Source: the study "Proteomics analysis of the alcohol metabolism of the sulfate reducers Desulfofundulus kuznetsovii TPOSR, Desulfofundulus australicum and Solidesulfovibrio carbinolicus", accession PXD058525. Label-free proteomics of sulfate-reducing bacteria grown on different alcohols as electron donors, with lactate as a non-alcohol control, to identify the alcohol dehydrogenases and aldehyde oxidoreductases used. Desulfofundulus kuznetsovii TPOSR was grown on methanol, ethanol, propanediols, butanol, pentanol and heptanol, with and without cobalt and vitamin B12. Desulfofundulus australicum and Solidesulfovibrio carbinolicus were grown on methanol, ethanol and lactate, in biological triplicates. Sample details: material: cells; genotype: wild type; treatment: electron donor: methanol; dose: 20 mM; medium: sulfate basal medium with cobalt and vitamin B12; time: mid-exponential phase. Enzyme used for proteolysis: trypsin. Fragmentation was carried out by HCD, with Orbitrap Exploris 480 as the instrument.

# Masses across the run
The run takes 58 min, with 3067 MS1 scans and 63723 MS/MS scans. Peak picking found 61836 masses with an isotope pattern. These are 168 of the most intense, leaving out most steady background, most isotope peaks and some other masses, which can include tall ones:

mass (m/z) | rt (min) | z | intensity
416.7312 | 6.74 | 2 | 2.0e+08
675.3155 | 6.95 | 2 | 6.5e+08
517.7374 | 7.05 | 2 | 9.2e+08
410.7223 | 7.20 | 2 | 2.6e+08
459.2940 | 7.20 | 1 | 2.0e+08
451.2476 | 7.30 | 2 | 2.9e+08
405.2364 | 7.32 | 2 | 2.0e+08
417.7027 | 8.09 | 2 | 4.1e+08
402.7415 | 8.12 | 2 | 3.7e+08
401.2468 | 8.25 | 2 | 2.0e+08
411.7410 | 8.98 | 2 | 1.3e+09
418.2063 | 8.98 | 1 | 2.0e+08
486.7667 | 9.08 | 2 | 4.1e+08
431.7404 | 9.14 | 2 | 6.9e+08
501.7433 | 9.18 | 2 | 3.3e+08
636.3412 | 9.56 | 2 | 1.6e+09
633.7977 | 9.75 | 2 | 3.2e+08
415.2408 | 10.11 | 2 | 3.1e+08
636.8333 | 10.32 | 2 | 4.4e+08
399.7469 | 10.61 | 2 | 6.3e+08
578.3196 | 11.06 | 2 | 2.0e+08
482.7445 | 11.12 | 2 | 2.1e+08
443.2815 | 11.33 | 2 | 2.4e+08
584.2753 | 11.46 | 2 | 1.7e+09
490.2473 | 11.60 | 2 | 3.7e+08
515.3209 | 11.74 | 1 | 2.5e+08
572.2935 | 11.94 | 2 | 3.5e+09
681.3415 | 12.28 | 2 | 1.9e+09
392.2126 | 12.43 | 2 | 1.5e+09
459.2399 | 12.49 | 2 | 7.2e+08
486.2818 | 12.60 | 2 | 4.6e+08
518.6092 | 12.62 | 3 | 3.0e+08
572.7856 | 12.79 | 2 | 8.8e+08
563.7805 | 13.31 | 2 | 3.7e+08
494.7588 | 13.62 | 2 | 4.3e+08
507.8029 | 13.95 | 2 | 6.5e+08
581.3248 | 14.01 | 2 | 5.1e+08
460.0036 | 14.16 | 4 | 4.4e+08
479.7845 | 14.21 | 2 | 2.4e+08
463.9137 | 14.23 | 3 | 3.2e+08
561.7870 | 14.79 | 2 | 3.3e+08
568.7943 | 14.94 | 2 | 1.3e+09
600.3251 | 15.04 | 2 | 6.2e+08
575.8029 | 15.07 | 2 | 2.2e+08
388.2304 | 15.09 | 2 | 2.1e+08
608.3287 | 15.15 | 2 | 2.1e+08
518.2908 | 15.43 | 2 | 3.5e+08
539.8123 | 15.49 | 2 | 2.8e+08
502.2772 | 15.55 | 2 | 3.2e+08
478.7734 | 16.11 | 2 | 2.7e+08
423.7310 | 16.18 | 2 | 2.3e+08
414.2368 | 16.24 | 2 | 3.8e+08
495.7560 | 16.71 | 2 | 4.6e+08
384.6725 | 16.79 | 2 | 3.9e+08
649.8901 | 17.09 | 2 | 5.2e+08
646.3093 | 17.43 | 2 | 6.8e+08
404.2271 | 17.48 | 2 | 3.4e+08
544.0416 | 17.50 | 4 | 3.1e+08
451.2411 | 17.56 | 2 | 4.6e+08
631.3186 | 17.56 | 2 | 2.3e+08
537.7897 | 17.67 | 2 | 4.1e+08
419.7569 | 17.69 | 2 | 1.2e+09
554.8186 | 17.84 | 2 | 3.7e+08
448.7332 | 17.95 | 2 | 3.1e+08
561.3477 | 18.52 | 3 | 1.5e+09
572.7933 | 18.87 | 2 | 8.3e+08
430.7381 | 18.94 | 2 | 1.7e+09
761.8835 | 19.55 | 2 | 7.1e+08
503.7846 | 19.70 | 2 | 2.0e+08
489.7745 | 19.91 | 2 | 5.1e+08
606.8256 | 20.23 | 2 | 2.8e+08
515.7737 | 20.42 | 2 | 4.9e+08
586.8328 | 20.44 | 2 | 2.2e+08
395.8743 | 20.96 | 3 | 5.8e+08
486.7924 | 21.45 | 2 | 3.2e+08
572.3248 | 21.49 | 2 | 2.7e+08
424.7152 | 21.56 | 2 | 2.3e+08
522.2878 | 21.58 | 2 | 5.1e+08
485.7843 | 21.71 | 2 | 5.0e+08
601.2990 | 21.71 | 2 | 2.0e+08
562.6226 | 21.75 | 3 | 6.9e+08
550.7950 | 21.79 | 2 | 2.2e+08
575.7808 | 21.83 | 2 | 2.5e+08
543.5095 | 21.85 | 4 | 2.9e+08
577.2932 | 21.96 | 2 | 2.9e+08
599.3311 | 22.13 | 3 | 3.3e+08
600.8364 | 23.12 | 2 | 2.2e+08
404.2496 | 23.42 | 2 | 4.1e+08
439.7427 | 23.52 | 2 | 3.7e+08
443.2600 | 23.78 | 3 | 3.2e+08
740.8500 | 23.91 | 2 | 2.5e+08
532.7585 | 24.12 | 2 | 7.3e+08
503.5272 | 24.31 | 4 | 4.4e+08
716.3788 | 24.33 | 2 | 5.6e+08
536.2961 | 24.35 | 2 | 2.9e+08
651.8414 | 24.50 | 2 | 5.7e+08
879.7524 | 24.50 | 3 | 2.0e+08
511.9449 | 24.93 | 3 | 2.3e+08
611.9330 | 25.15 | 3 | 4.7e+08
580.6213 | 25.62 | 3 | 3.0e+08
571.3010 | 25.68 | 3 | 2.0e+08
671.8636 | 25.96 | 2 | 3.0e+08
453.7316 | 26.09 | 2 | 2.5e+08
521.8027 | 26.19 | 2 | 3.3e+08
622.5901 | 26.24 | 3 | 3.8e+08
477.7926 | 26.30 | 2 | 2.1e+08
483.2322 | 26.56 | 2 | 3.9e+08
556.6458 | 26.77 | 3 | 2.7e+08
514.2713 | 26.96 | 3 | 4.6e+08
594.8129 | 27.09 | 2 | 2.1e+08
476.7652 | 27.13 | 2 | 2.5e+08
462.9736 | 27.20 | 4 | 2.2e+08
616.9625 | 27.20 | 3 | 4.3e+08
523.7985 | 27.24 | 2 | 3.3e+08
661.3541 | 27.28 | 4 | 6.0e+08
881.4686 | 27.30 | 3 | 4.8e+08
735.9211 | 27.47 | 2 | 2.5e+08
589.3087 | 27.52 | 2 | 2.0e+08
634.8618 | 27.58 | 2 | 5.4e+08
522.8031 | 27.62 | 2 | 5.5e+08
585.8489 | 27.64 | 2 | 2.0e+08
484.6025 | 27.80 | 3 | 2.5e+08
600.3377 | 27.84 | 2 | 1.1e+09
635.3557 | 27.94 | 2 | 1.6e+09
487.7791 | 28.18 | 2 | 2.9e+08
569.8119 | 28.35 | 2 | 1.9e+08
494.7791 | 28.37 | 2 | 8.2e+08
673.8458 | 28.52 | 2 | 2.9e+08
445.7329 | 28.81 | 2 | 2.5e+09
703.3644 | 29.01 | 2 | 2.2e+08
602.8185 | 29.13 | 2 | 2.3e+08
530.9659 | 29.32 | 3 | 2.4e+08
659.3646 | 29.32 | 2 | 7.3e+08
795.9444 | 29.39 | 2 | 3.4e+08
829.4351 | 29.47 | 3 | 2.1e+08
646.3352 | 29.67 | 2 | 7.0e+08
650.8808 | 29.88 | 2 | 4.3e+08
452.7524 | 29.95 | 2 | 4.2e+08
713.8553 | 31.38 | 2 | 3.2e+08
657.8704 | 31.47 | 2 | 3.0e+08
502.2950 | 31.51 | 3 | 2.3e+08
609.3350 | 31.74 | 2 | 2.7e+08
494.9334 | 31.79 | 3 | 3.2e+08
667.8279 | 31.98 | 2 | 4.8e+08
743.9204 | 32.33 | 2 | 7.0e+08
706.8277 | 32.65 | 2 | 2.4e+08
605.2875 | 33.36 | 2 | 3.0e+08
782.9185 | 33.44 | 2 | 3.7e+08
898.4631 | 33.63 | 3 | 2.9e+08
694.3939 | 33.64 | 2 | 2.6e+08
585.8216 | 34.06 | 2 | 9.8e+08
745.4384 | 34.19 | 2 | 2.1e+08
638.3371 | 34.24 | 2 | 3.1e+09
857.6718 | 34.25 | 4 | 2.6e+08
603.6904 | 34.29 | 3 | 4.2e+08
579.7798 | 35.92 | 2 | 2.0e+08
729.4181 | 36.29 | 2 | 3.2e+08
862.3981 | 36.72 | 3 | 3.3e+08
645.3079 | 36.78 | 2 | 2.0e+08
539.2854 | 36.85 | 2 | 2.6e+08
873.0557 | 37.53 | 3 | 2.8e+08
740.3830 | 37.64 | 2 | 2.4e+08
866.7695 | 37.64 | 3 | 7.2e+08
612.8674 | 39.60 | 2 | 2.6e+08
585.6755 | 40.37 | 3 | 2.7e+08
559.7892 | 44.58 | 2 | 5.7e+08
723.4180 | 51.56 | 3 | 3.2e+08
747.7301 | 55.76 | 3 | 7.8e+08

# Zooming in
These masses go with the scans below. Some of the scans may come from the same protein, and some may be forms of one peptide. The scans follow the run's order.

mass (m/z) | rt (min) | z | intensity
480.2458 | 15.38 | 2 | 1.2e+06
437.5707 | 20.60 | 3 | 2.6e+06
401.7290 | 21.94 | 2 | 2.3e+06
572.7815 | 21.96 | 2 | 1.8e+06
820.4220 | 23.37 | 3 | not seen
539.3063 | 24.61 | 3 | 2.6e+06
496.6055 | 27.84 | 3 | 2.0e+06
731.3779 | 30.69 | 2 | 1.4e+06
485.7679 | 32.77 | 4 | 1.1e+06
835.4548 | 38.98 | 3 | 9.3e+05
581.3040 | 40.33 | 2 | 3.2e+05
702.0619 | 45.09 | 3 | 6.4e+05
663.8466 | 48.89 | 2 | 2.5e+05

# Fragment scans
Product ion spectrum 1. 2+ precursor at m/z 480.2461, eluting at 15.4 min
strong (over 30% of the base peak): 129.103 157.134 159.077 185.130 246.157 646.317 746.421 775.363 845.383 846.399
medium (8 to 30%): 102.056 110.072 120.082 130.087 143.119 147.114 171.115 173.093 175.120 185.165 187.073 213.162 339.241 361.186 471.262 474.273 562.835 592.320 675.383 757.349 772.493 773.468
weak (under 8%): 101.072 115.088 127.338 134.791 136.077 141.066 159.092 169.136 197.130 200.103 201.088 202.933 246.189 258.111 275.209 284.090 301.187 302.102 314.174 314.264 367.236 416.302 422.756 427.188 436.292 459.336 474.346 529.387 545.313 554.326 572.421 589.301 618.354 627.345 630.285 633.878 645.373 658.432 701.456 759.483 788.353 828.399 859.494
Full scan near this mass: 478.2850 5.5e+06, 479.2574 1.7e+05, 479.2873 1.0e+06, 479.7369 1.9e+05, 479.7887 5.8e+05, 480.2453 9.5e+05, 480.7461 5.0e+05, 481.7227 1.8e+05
Peak assignments: 175.120 [y1], 246.157 [y2], 361.186 [y3], 474.273 [y4], 589.301 [y5], 646.317 [y6], 775.363 [y7], 846.399 [y8], 185.130 [b2], 314.174 [b3], 757.349 [y7-H2O], 828.399 [y8-H2O], 157.134 [a2], 159.077 [internal EG-CO], 173.093 [internal AE-CO], 187.073 [internal EG], 201.088 [internal AE], 258.111 [internal AEG], 284.090 [internal EGD-H2O], 302.102 [internal EGD], 102.056 [imm. E]
Plausible peptides:
  LAEGDLDAR: 99%
Protein: Phosphatase (C3Y92_12530, A0A4P6HMQ9, Solidesulfovibrio carbinolicus)

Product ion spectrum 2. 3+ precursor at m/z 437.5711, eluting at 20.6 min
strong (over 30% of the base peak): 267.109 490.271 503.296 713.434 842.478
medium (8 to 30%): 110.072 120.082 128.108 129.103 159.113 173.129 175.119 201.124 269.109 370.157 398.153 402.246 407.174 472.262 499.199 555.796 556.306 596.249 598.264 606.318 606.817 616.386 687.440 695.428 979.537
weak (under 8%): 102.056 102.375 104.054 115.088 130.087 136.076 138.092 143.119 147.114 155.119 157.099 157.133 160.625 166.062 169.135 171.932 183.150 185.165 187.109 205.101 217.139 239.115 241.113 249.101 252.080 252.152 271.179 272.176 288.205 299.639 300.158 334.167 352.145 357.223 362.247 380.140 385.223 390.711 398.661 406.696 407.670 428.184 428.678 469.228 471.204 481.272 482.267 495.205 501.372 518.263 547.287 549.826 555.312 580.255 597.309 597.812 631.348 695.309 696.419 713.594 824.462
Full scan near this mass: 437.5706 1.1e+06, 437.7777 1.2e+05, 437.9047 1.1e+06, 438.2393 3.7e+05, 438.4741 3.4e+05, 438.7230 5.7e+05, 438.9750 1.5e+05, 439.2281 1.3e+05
Peak assignments: 175.119 [y1], 288.205 [y2], 402.246 [y3], 503.296 [y4], 252.152 [y4++], 616.386 [y5], 713.434 [y6], 357.223 [y6++], 842.478 [y7], 979.537 [y8], 490.271 [y8++], 555.796 [y9++], 606.318 [y10++], 201.124 [b2], 469.228 [b4], 598.264 [b5], 299.639 [b5++], 695.309 [b6], 271.179 [y2-NH3], 385.223 [y3-NH3], 695.428 [y6-H2O], 696.419 [y6-NH3], 824.462 [y7-H2O], 481.272 [y8-H2O++], 547.287 [y9-NH3++], 597.309 [y10-H2O++], 597.812 [y10-NH3++], 580.255 [b5-H2O], 173.129 [a2], 239.115 [internal HE-CO], 241.113 [internal MH-CO], 249.101 [internal HE-H2O], 267.109 [internal HE], 269.109 [internal MH], 352.145 [internal TMH-H2O], 370.157 [internal TMH], 380.140 [internal MHE-H2O], 398.153 [internal MHE], 495.205 [internal MHEP], 499.199 [internal TMHE], 102.056 [imm. E], 104.054 [imm. M], 110.072 [imm. H], 606.817 [y10++ isotope]
Plausible peptides:
  VTMHEPLTNLR: 99%
Protein: Carboxylase (C3Y92_05155, A0A4V0YQK9, Solidesulfovibrio carbinolicus)

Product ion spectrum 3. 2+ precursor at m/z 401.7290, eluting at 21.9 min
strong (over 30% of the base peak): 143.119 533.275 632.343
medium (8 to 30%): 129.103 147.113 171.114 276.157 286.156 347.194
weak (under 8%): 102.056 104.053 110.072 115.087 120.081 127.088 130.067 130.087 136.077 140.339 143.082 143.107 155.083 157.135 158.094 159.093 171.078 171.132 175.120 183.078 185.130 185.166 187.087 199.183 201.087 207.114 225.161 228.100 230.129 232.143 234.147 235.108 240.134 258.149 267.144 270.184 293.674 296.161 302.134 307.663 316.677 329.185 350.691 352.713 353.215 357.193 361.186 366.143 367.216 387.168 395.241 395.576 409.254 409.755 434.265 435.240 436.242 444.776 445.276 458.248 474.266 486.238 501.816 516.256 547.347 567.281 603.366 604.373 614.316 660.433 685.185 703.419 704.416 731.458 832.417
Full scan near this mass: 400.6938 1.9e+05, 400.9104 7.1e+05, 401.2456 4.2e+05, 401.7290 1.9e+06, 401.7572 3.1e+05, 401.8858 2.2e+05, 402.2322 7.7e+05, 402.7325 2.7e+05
Peak assignments: 147.113 [y1], 276.157 [y2], 347.194 [y3], 533.275 [y4], 267.144 [y4++], 632.343 [y5], 316.677 [y5++], 171.114 [b2], 270.184 [b3], 129.103 [y1-H2O], 130.087 [y1-NH3], 258.149 [y2-H2O], 329.185 [y3-H2O], 143.119 [a2], 183.078 [internal AE-H2O], 201.087 [internal AE], 286.156 [internal VW], 357.193 [internal VWA], 387.168 [internal WAE], 486.238 [internal VWAE], 102.056 [imm. E], 159.093 [imm. W]
Plausible peptides:
  GIVWAEK: 95%
Protein: Carboxylase (C3Y92_05155, A0A4V0YQK9, Solidesulfovibrio carbinolicus)

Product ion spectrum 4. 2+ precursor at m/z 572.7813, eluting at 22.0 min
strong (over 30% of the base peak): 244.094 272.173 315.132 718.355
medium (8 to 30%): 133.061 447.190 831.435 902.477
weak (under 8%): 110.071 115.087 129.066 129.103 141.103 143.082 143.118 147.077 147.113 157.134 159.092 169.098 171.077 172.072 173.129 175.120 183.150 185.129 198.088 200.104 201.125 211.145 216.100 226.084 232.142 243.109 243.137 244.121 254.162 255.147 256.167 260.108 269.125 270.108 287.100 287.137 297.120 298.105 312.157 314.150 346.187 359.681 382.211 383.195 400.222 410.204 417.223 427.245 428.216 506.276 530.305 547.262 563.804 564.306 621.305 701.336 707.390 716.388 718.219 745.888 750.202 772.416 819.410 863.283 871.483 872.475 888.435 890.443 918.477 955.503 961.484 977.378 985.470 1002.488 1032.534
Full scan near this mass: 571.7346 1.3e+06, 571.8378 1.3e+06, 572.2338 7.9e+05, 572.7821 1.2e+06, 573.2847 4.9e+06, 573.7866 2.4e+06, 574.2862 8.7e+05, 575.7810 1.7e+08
Peak assignments: 175.120 [y1], 232.142 [y2], 346.187 [y3], 417.223 [y4], 530.305 [y5], 716.388 [y6], 888.435 [y8], 1002.488 [y9], 143.082 [b2], 314.150 [b4], 985.470 [y9-NH3], 297.120 [b4-NH3], 115.087 [a2], 159.092 [imm. W]
Plausible peptides:
  AANGDWLANGR: 90%
Protein: Carboxylase (C3Y92_05155, A0A4V0YQK9, Solidesulfovibrio carbinolicus)
Probably co-isolated: LAAATPDFSPR, charge 2, m/z 573.31; its peaks: 185.129 [b2], 256.167 [b3], 272.173 [y2], 506.276 [y4], 621.305 [y5], 718.355 [y6], 819.410 [y7], 890.443 [y8], 961.484 [y9]

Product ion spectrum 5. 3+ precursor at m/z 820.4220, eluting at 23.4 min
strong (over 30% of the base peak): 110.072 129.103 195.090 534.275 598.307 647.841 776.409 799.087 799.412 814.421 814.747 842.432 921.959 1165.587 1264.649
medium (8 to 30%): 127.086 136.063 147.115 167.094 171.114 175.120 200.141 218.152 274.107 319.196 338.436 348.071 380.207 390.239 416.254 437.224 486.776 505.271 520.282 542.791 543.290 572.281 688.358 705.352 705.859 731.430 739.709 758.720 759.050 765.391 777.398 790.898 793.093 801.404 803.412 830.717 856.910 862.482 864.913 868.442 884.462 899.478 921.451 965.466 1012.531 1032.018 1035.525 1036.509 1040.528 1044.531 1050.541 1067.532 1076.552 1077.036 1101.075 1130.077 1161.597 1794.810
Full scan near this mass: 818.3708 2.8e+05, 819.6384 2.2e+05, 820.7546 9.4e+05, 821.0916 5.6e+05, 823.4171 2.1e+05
Peak assignments: 147.115 [y1], 218.152 [y2], 319.196 [y3], 390.239 [y4], 505.271 [y5], 731.430 [y7], 862.482 [y8], 1050.541 [y10], 1165.587 [y11], 1264.649 [y12], 765.391 [y14++], 842.432 [y16++], 1040.528 [y20++], 739.709 [y21+++], 758.720 [y22+++], 380.207 [b4], 437.224 [b5], 534.275 [b6], 776.409 [b8], 1067.532 [b11], 598.307 [b12++], 647.841 [b13++], 705.352 [b14++], 864.913 [b17++], 921.451 [b18++], 1035.525 [b20++], 129.103 [y1-H2O], 200.141 [y2-H2O], 688.358 [y13-NH3++], 1032.018 [y20-NH3++], 814.421 [parent-H2O+++], 814.747 [parent-NH3+++], 167.094 [internal GH-CO], 195.090 [internal GH], 110.072 [imm. H], 705.859 [b14++ isotope], 759.050 [y22+++ isotope], 921.959 [b18++ isotope]
Plausible peptides:
  GKGHGPELPGHQVDSTMLIDATAK: 99%
Protein: Carboxylase (C3Y92_05155, A0A4V0YQK9, Solidesulfovibrio carbinolicus)

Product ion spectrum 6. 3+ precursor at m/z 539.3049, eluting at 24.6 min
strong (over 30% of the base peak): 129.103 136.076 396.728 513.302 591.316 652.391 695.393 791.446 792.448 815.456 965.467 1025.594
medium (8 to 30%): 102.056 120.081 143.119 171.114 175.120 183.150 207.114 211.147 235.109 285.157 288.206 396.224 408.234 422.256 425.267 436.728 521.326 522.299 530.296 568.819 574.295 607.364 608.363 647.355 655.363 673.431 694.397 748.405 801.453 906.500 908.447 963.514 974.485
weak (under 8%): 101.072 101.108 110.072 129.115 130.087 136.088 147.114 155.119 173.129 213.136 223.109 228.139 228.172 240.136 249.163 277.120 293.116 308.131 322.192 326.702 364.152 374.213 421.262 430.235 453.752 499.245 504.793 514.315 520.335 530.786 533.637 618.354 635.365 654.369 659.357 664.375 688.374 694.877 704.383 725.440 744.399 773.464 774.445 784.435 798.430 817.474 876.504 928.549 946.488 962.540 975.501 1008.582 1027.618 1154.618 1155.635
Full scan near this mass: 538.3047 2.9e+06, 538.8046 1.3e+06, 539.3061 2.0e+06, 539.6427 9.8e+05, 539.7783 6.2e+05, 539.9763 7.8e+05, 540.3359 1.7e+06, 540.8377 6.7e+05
Peak assignments: 175.120 [y1], 288.206 [y2], 425.267 [y3], 213.136 [y3++], 652.391 [y5], 326.702 [y5++], 815.456 [y6], 408.234 [y6++], 928.549 [y7], 1025.594 [y8], 513.302 [y8++], 1154.618 [y9], 659.357 [y10++], 694.877 [y11++], 744.399 [y12++], 228.172 [b2], 591.316 [b5], 688.374 [b6], 801.453 [b7], 635.365 [y5-NH3], 798.430 [y6-NH3], 1008.582 [y8-NH3], 504.793 [y8-NH3++], 568.819 [y9-H2O++], 211.147 [b2-NH3], 574.295 [b5-NH3], 784.435 [b7-NH3], 530.296 [b9-H2O++], 530.786 [b9-NH3++], 101.108 [a1], 773.464 [a7], 533.637 [parent-NH3+++], 364.152 [internal AYE], 374.213 [internal PLY], 102.056 [imm. E], 110.072 [imm. H], 129.115 [imm. R], 136.076 [imm. Y]
Plausible peptides:
  KVAYEPLYLNHLR: 99%
Protein: Carboxylase (C3Y92_05155, A0A4V0YQK9, Solidesulfovibrio carbinolicus)
Probably co-isolated: LGNPSSVVFR, charge 2, m/z 538.30; its peaks: 171.114 [b2], 285.157 [b3], 322.192 [y2], 421.262 [y3], 607.364 [y5], 694.397 [y6], 791.446 [y7]

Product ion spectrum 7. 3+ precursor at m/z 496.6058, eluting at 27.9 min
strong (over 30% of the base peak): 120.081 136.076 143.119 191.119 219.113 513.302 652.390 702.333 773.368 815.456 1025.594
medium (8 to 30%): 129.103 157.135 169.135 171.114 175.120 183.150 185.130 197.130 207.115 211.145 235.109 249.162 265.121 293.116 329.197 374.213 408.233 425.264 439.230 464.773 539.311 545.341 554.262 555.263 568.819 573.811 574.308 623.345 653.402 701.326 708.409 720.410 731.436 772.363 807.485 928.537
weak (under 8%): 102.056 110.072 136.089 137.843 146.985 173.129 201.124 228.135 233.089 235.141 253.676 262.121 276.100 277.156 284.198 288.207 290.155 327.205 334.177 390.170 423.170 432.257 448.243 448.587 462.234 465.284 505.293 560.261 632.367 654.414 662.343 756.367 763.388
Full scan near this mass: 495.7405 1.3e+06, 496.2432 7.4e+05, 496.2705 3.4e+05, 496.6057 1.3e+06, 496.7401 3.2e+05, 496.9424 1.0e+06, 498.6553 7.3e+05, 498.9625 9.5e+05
Against scan 6, the neutral mass is about 128.10 Da lighter. Shared peaks include scan 6's y2, y3, y5, y6, y6++, y7, y8 and y8++.
Peak assignments: 175.120 [y1], 288.207 [y2], 425.264 [y3], 539.311 [y4], 652.390 [y5], 815.456 [y6], 408.233 [y6++], 928.537 [y7], 464.773 [y7++], 1025.594 [y8], 513.302 [y8++], 171.114 [b2], 334.177 [b3], 568.819 [y9-H2O++], 143.119 [a2], 183.150 [internal PL-CO], 207.115 [internal AY-CO], 211.145 [internal PL], 228.135 [internal LN], 235.109 [internal AY], 249.162 [internal LY-CO], 265.121 [internal YE-CO], 277.156 [internal LY], 293.116 [internal YE], 390.170 [internal YEP], 102.056 [imm. E], 110.072 [imm. H], 136.076 [imm. Y]
Plausible peptides:
  VAYEPLYLNHLR: 99%
Protein: Carboxylase (C3Y92_05155, A0A4V0YQK9, Solidesulfovibrio carbinolicus)
Probably co-isolated: AFAFDYTR, charge 2, m/z 495.74; its peaks: 219.113 [b2], 439.230 [y3], 554.262 [y4], 701.326 [y5], 772.363 [y6]

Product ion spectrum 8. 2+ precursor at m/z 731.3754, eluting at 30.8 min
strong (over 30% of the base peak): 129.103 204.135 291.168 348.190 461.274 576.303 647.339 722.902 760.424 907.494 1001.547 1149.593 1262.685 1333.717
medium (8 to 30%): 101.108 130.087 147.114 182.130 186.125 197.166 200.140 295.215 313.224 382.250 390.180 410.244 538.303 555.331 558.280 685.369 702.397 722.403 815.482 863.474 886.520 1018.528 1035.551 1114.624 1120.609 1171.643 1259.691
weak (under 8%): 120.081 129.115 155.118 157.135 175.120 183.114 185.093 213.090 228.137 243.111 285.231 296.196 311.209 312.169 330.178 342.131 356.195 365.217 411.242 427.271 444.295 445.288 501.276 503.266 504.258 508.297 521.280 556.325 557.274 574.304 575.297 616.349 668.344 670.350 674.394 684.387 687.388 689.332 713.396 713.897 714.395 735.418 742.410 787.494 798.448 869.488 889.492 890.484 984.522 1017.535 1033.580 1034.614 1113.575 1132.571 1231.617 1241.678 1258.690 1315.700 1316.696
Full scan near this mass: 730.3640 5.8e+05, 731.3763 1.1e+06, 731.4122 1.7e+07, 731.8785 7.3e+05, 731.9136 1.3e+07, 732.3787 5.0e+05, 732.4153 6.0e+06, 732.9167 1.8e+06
Peak assignments: 175.120 [y1], 508.297 [y4], 735.418 [y6], 863.474 [y7], 1033.580 [y9], 1120.609 [y10], 213.090 [b2], 342.131 [b3], 185.093 [a2], 129.115 [imm. R]
Plausible peptides:
  DPESGIQNLGLYR: 90%
Protein: Carboxylase (C3Y92_05155, A0A4V0YQK9, Solidesulfovibrio carbinolicus)
Probably co-isolated: KALNQFIADLGSGK, charge 2, m/z 731.41; its peaks: 147.114 [y1], 200.140 [b2], 204.135 [y2], 291.168 [y3], 313.224 [b3], 348.190 [y4], 427.271 [b4], 461.274 [y5], 555.331 [b5], 576.303 [y6], 647.339 [y7], 702.397 [b6], 760.424 [y8], 815.482 [b7], 886.520 [b8], 907.494 [y9], 1001.547 [b9], 1035.551 [y10], 1114.624 [b10], 1149.593 [y11], 1258.690 [b12], 1262.685 [y12], 1315.700 [b13], 1333.717 [y13]

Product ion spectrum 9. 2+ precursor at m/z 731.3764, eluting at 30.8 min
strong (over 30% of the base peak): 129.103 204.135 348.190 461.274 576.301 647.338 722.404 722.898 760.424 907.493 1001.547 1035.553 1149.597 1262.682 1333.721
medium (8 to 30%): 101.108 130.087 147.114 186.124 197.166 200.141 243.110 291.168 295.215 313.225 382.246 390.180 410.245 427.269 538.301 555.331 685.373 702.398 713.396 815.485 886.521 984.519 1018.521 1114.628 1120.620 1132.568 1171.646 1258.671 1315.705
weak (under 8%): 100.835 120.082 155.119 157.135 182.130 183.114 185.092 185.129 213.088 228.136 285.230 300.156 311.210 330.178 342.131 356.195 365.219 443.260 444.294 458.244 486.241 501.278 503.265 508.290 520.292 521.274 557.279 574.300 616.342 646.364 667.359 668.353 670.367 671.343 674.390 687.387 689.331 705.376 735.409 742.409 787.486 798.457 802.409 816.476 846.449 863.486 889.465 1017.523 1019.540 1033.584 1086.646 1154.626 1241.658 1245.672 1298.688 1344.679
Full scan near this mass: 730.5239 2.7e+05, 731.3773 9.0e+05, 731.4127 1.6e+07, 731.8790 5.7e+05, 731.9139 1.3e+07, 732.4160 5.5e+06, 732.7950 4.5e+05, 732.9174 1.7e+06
Same precursor as scan 8 and at about the same time. The peaks in common include scan 8's b2, b3, y4, y7, y9 and y10.
Peak assignments: 508.290 [y4], 863.486 [y7], 1033.584 [y9], 1120.620 [y10], 213.088 [b2], 342.131 [b3], 846.449 [y7-NH3], 185.092 [a2]
Plausible peptides:
  DPESGIQNLGLYR: 90%
Protein: Carboxylase (C3Y92_05155, A0A4V0YQK9, Solidesulfovibrio carbinolicus)
Probably co-isolated: KALNQFIADLGSGK, charge 2, m/z 731.41; its peaks: 147.114 [y1], 200.141 [b2], 204.135 [y2], 291.168 [y3], 313.225 [b3], 348.190 [y4], 427.269 [b4], 461.274 [y5], 555.331 [b5], 576.301 [y6], 647.338 [y7], 702.398 [b6], 760.424 [y8], 815.485 [b7], 886.521 [b8], 907.493 [y9], 1001.547 [b9], 1035.553 [y10], 1114.628 [b10], 1149.597 [y11], 1171.646 [b11], 1262.682 [y12], 1315.705 [b13], 1333.721 [y13]

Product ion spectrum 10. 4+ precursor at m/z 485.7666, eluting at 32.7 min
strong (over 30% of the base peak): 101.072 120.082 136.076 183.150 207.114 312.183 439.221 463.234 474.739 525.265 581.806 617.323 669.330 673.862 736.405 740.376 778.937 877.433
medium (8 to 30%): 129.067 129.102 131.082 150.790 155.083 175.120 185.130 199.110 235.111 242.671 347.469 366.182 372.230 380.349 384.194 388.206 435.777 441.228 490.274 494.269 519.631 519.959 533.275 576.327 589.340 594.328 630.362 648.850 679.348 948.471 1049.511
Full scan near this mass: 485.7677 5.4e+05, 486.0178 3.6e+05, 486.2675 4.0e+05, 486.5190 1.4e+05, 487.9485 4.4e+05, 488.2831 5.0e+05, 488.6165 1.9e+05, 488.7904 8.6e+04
Peak assignments: 175.120 [y1], 312.183 [y2], 441.228 [y3], 669.330 [y5], 740.376 [y6], 877.433 [y7], 439.221 [y7++], 948.471 [y8], 474.739 [y8++], 1049.511 [y9], 525.265 [y9++], 581.806 [y10++], 388.206 [y10+++], 617.323 [y11++], 673.862 [y12++], 778.937 [y14++], 519.631 [y14+++], 129.067 [b2], 384.194 [b5], 594.328 [b7], 366.182 [b5-H2O], 463.234 [b6-H2O], 101.072 [a2], 155.083 [internal GP], 185.130 [internal LA], 199.110 [internal PT]
Plausible peptides:
  GAGPTPILALTAHALDEHR: 99%
Protein: Response regulator (C3Y92_04405, A0A4P6HQL8, Solidesulfovibrio carbinolicus)

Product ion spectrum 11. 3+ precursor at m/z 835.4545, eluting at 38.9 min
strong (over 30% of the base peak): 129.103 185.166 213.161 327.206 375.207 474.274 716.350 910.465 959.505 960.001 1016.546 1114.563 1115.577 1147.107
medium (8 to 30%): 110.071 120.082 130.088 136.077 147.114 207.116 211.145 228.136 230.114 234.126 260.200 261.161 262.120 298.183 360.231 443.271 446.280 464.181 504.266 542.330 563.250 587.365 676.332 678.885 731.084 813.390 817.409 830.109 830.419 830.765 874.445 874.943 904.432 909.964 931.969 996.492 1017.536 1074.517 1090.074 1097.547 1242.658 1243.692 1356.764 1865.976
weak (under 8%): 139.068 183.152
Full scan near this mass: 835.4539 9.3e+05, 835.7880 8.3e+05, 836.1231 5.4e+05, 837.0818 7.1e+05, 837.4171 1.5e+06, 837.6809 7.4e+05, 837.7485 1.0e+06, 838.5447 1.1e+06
Peak assignments: nothing assigned
Plausible peptides: none found

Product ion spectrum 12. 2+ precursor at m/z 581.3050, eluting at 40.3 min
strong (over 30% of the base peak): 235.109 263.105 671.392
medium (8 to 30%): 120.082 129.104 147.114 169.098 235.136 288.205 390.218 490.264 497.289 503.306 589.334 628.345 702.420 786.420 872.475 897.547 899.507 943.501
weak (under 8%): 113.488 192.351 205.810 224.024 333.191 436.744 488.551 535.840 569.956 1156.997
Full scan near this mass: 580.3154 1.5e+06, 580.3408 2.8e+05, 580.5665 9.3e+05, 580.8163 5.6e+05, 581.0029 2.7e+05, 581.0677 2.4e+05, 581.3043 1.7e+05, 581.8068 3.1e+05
Peak assignments: 147.114 [y1], 333.191 [y2], 390.218 [y3], 503.306 [y4], 671.392 [y6], 786.420 [y7], 899.507 [y8], 263.105 [b2], 129.104 [y1-H2O], 235.109 [a2], 169.098 [internal PA], 120.082 [imm. F]
Plausible peptides:
  DFLDPALGWK: 99%
Protein: Phosphatase (C3Y92_12530, A0A4P6HMQ9, Solidesulfovibrio carbinolicus)

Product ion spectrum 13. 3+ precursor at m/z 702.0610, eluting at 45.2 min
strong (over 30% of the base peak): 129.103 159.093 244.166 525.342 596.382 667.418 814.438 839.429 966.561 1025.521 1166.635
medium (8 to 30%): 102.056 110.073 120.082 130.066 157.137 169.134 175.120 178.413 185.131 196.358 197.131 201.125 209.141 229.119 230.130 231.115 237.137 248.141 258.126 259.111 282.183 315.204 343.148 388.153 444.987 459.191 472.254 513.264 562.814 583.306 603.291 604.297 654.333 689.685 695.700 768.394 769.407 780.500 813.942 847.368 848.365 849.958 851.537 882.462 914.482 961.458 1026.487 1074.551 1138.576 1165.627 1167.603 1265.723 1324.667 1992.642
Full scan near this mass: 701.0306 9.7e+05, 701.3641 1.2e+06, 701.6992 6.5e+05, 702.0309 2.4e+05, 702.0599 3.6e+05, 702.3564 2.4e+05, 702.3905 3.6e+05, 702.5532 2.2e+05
Peak assignments: 244.166 [y2], 315.204 [y3], 525.342 [y5], 596.382 [y6], 667.418 [y7], 780.500 [y8], 851.537 [y9], 966.561 [y10], 1265.723 [y12], 583.306 [b5], 768.394 [b7], 839.429 [b8], 1025.521 [b9], 513.264 [b9++], 1138.576 [b10], 1324.667 [b12], 129.103 [y1-H2O], 185.131 [internal AI], 201.125 [internal DI-CO], 229.119 [internal DI], 230.130 [internal AW-CO], 258.126 [internal AW], 282.183 [internal API], 102.056 [imm. E], 159.093 [imm. W]
Plausible peptides:
  KPEDIGQAWLDAIAAPIAPK: 99%
Protein: Carboxylase (C3Y92_05155, A0A4V0YQK9, Solidesulfovibrio carbinolicus)

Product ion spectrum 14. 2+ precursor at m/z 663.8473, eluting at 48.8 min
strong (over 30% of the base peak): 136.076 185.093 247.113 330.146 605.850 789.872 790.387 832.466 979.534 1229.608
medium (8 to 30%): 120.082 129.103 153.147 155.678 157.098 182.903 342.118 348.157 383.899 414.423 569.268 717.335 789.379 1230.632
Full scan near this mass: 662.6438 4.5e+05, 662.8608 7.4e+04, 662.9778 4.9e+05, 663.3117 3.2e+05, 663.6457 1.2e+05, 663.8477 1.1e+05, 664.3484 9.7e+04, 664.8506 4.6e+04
Peak assignments: 979.534 [y8], 348.157 [b3], 330.146 [b3-H2O]
Plausible peptides:
  VTM[Oxidation]HEPLTNLR: 60%
Protein: Carboxylase (C3Y92_05155, A0A4V0YQK9, Solidesulfovibrio carbinolicus), if the peptide is right

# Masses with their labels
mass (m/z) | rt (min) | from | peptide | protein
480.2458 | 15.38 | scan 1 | LAEGDLDAR | Phosphatase (A0A4P6HMQ9)
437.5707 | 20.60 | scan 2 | VTMHEPLTNLR | Carboxylase (A0A4V0YQK9)
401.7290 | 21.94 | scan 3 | GIVWAEK | Carboxylase (A0A4V0YQK9)
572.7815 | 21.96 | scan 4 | AANGDWLANGR | Carboxylase (A0A4V0YQK9)
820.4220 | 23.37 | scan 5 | GKGHGPELPGHQVDSTMLIDATAK | Carboxylase (A0A4V0YQK9)
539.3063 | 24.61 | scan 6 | KVAYEPLYLNHLR | Carboxylase (A0A4V0YQK9)
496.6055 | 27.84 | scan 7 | VAYEPLYLNHLR | Carboxylase (A0A4V0YQK9)
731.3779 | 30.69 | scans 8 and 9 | DPESGIQNLGLYR | Carboxylase (A0A4V0YQK9)
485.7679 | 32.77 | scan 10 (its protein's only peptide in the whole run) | GAGPTPILALTAHALDEHR | Response regulator (A0A4P6HQL8) (rests on one peptide)
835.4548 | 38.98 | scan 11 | no label | -
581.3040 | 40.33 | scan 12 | DFLDPALGWK | Phosphatase (A0A4P6HMQ9)
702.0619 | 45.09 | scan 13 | KPEDIGQAWLDAIAAPIAPK | Carboxylase (A0A4V0YQK9)
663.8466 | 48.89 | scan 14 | VTM[Oxidation]HEPLTNLR (uncertain) | Carboxylase (A0A4V0YQK9), if the peptide is right

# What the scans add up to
- Scans 1 and 12: 2 peptides of Phosphatase (C3Y92_12530, A0A4P6HMQ9, Solidesulfovibrio carbinolicus). These scans cover residues 329-338 and 459-467 of its 747 residues.
- Scans 2, 3, 4, 5, 6, 7, 8, 9 and 13: 8 peptides of Carboxylase (C3Y92_05155, A0A4V0YQK9, Solidesulfovibrio carbinolicus). These scans cover residues 94-113, 164-176, 330-342, 353-363, 433-456, 510-520 and 538-544 of its 544 residues. Scan 14 may belong here too.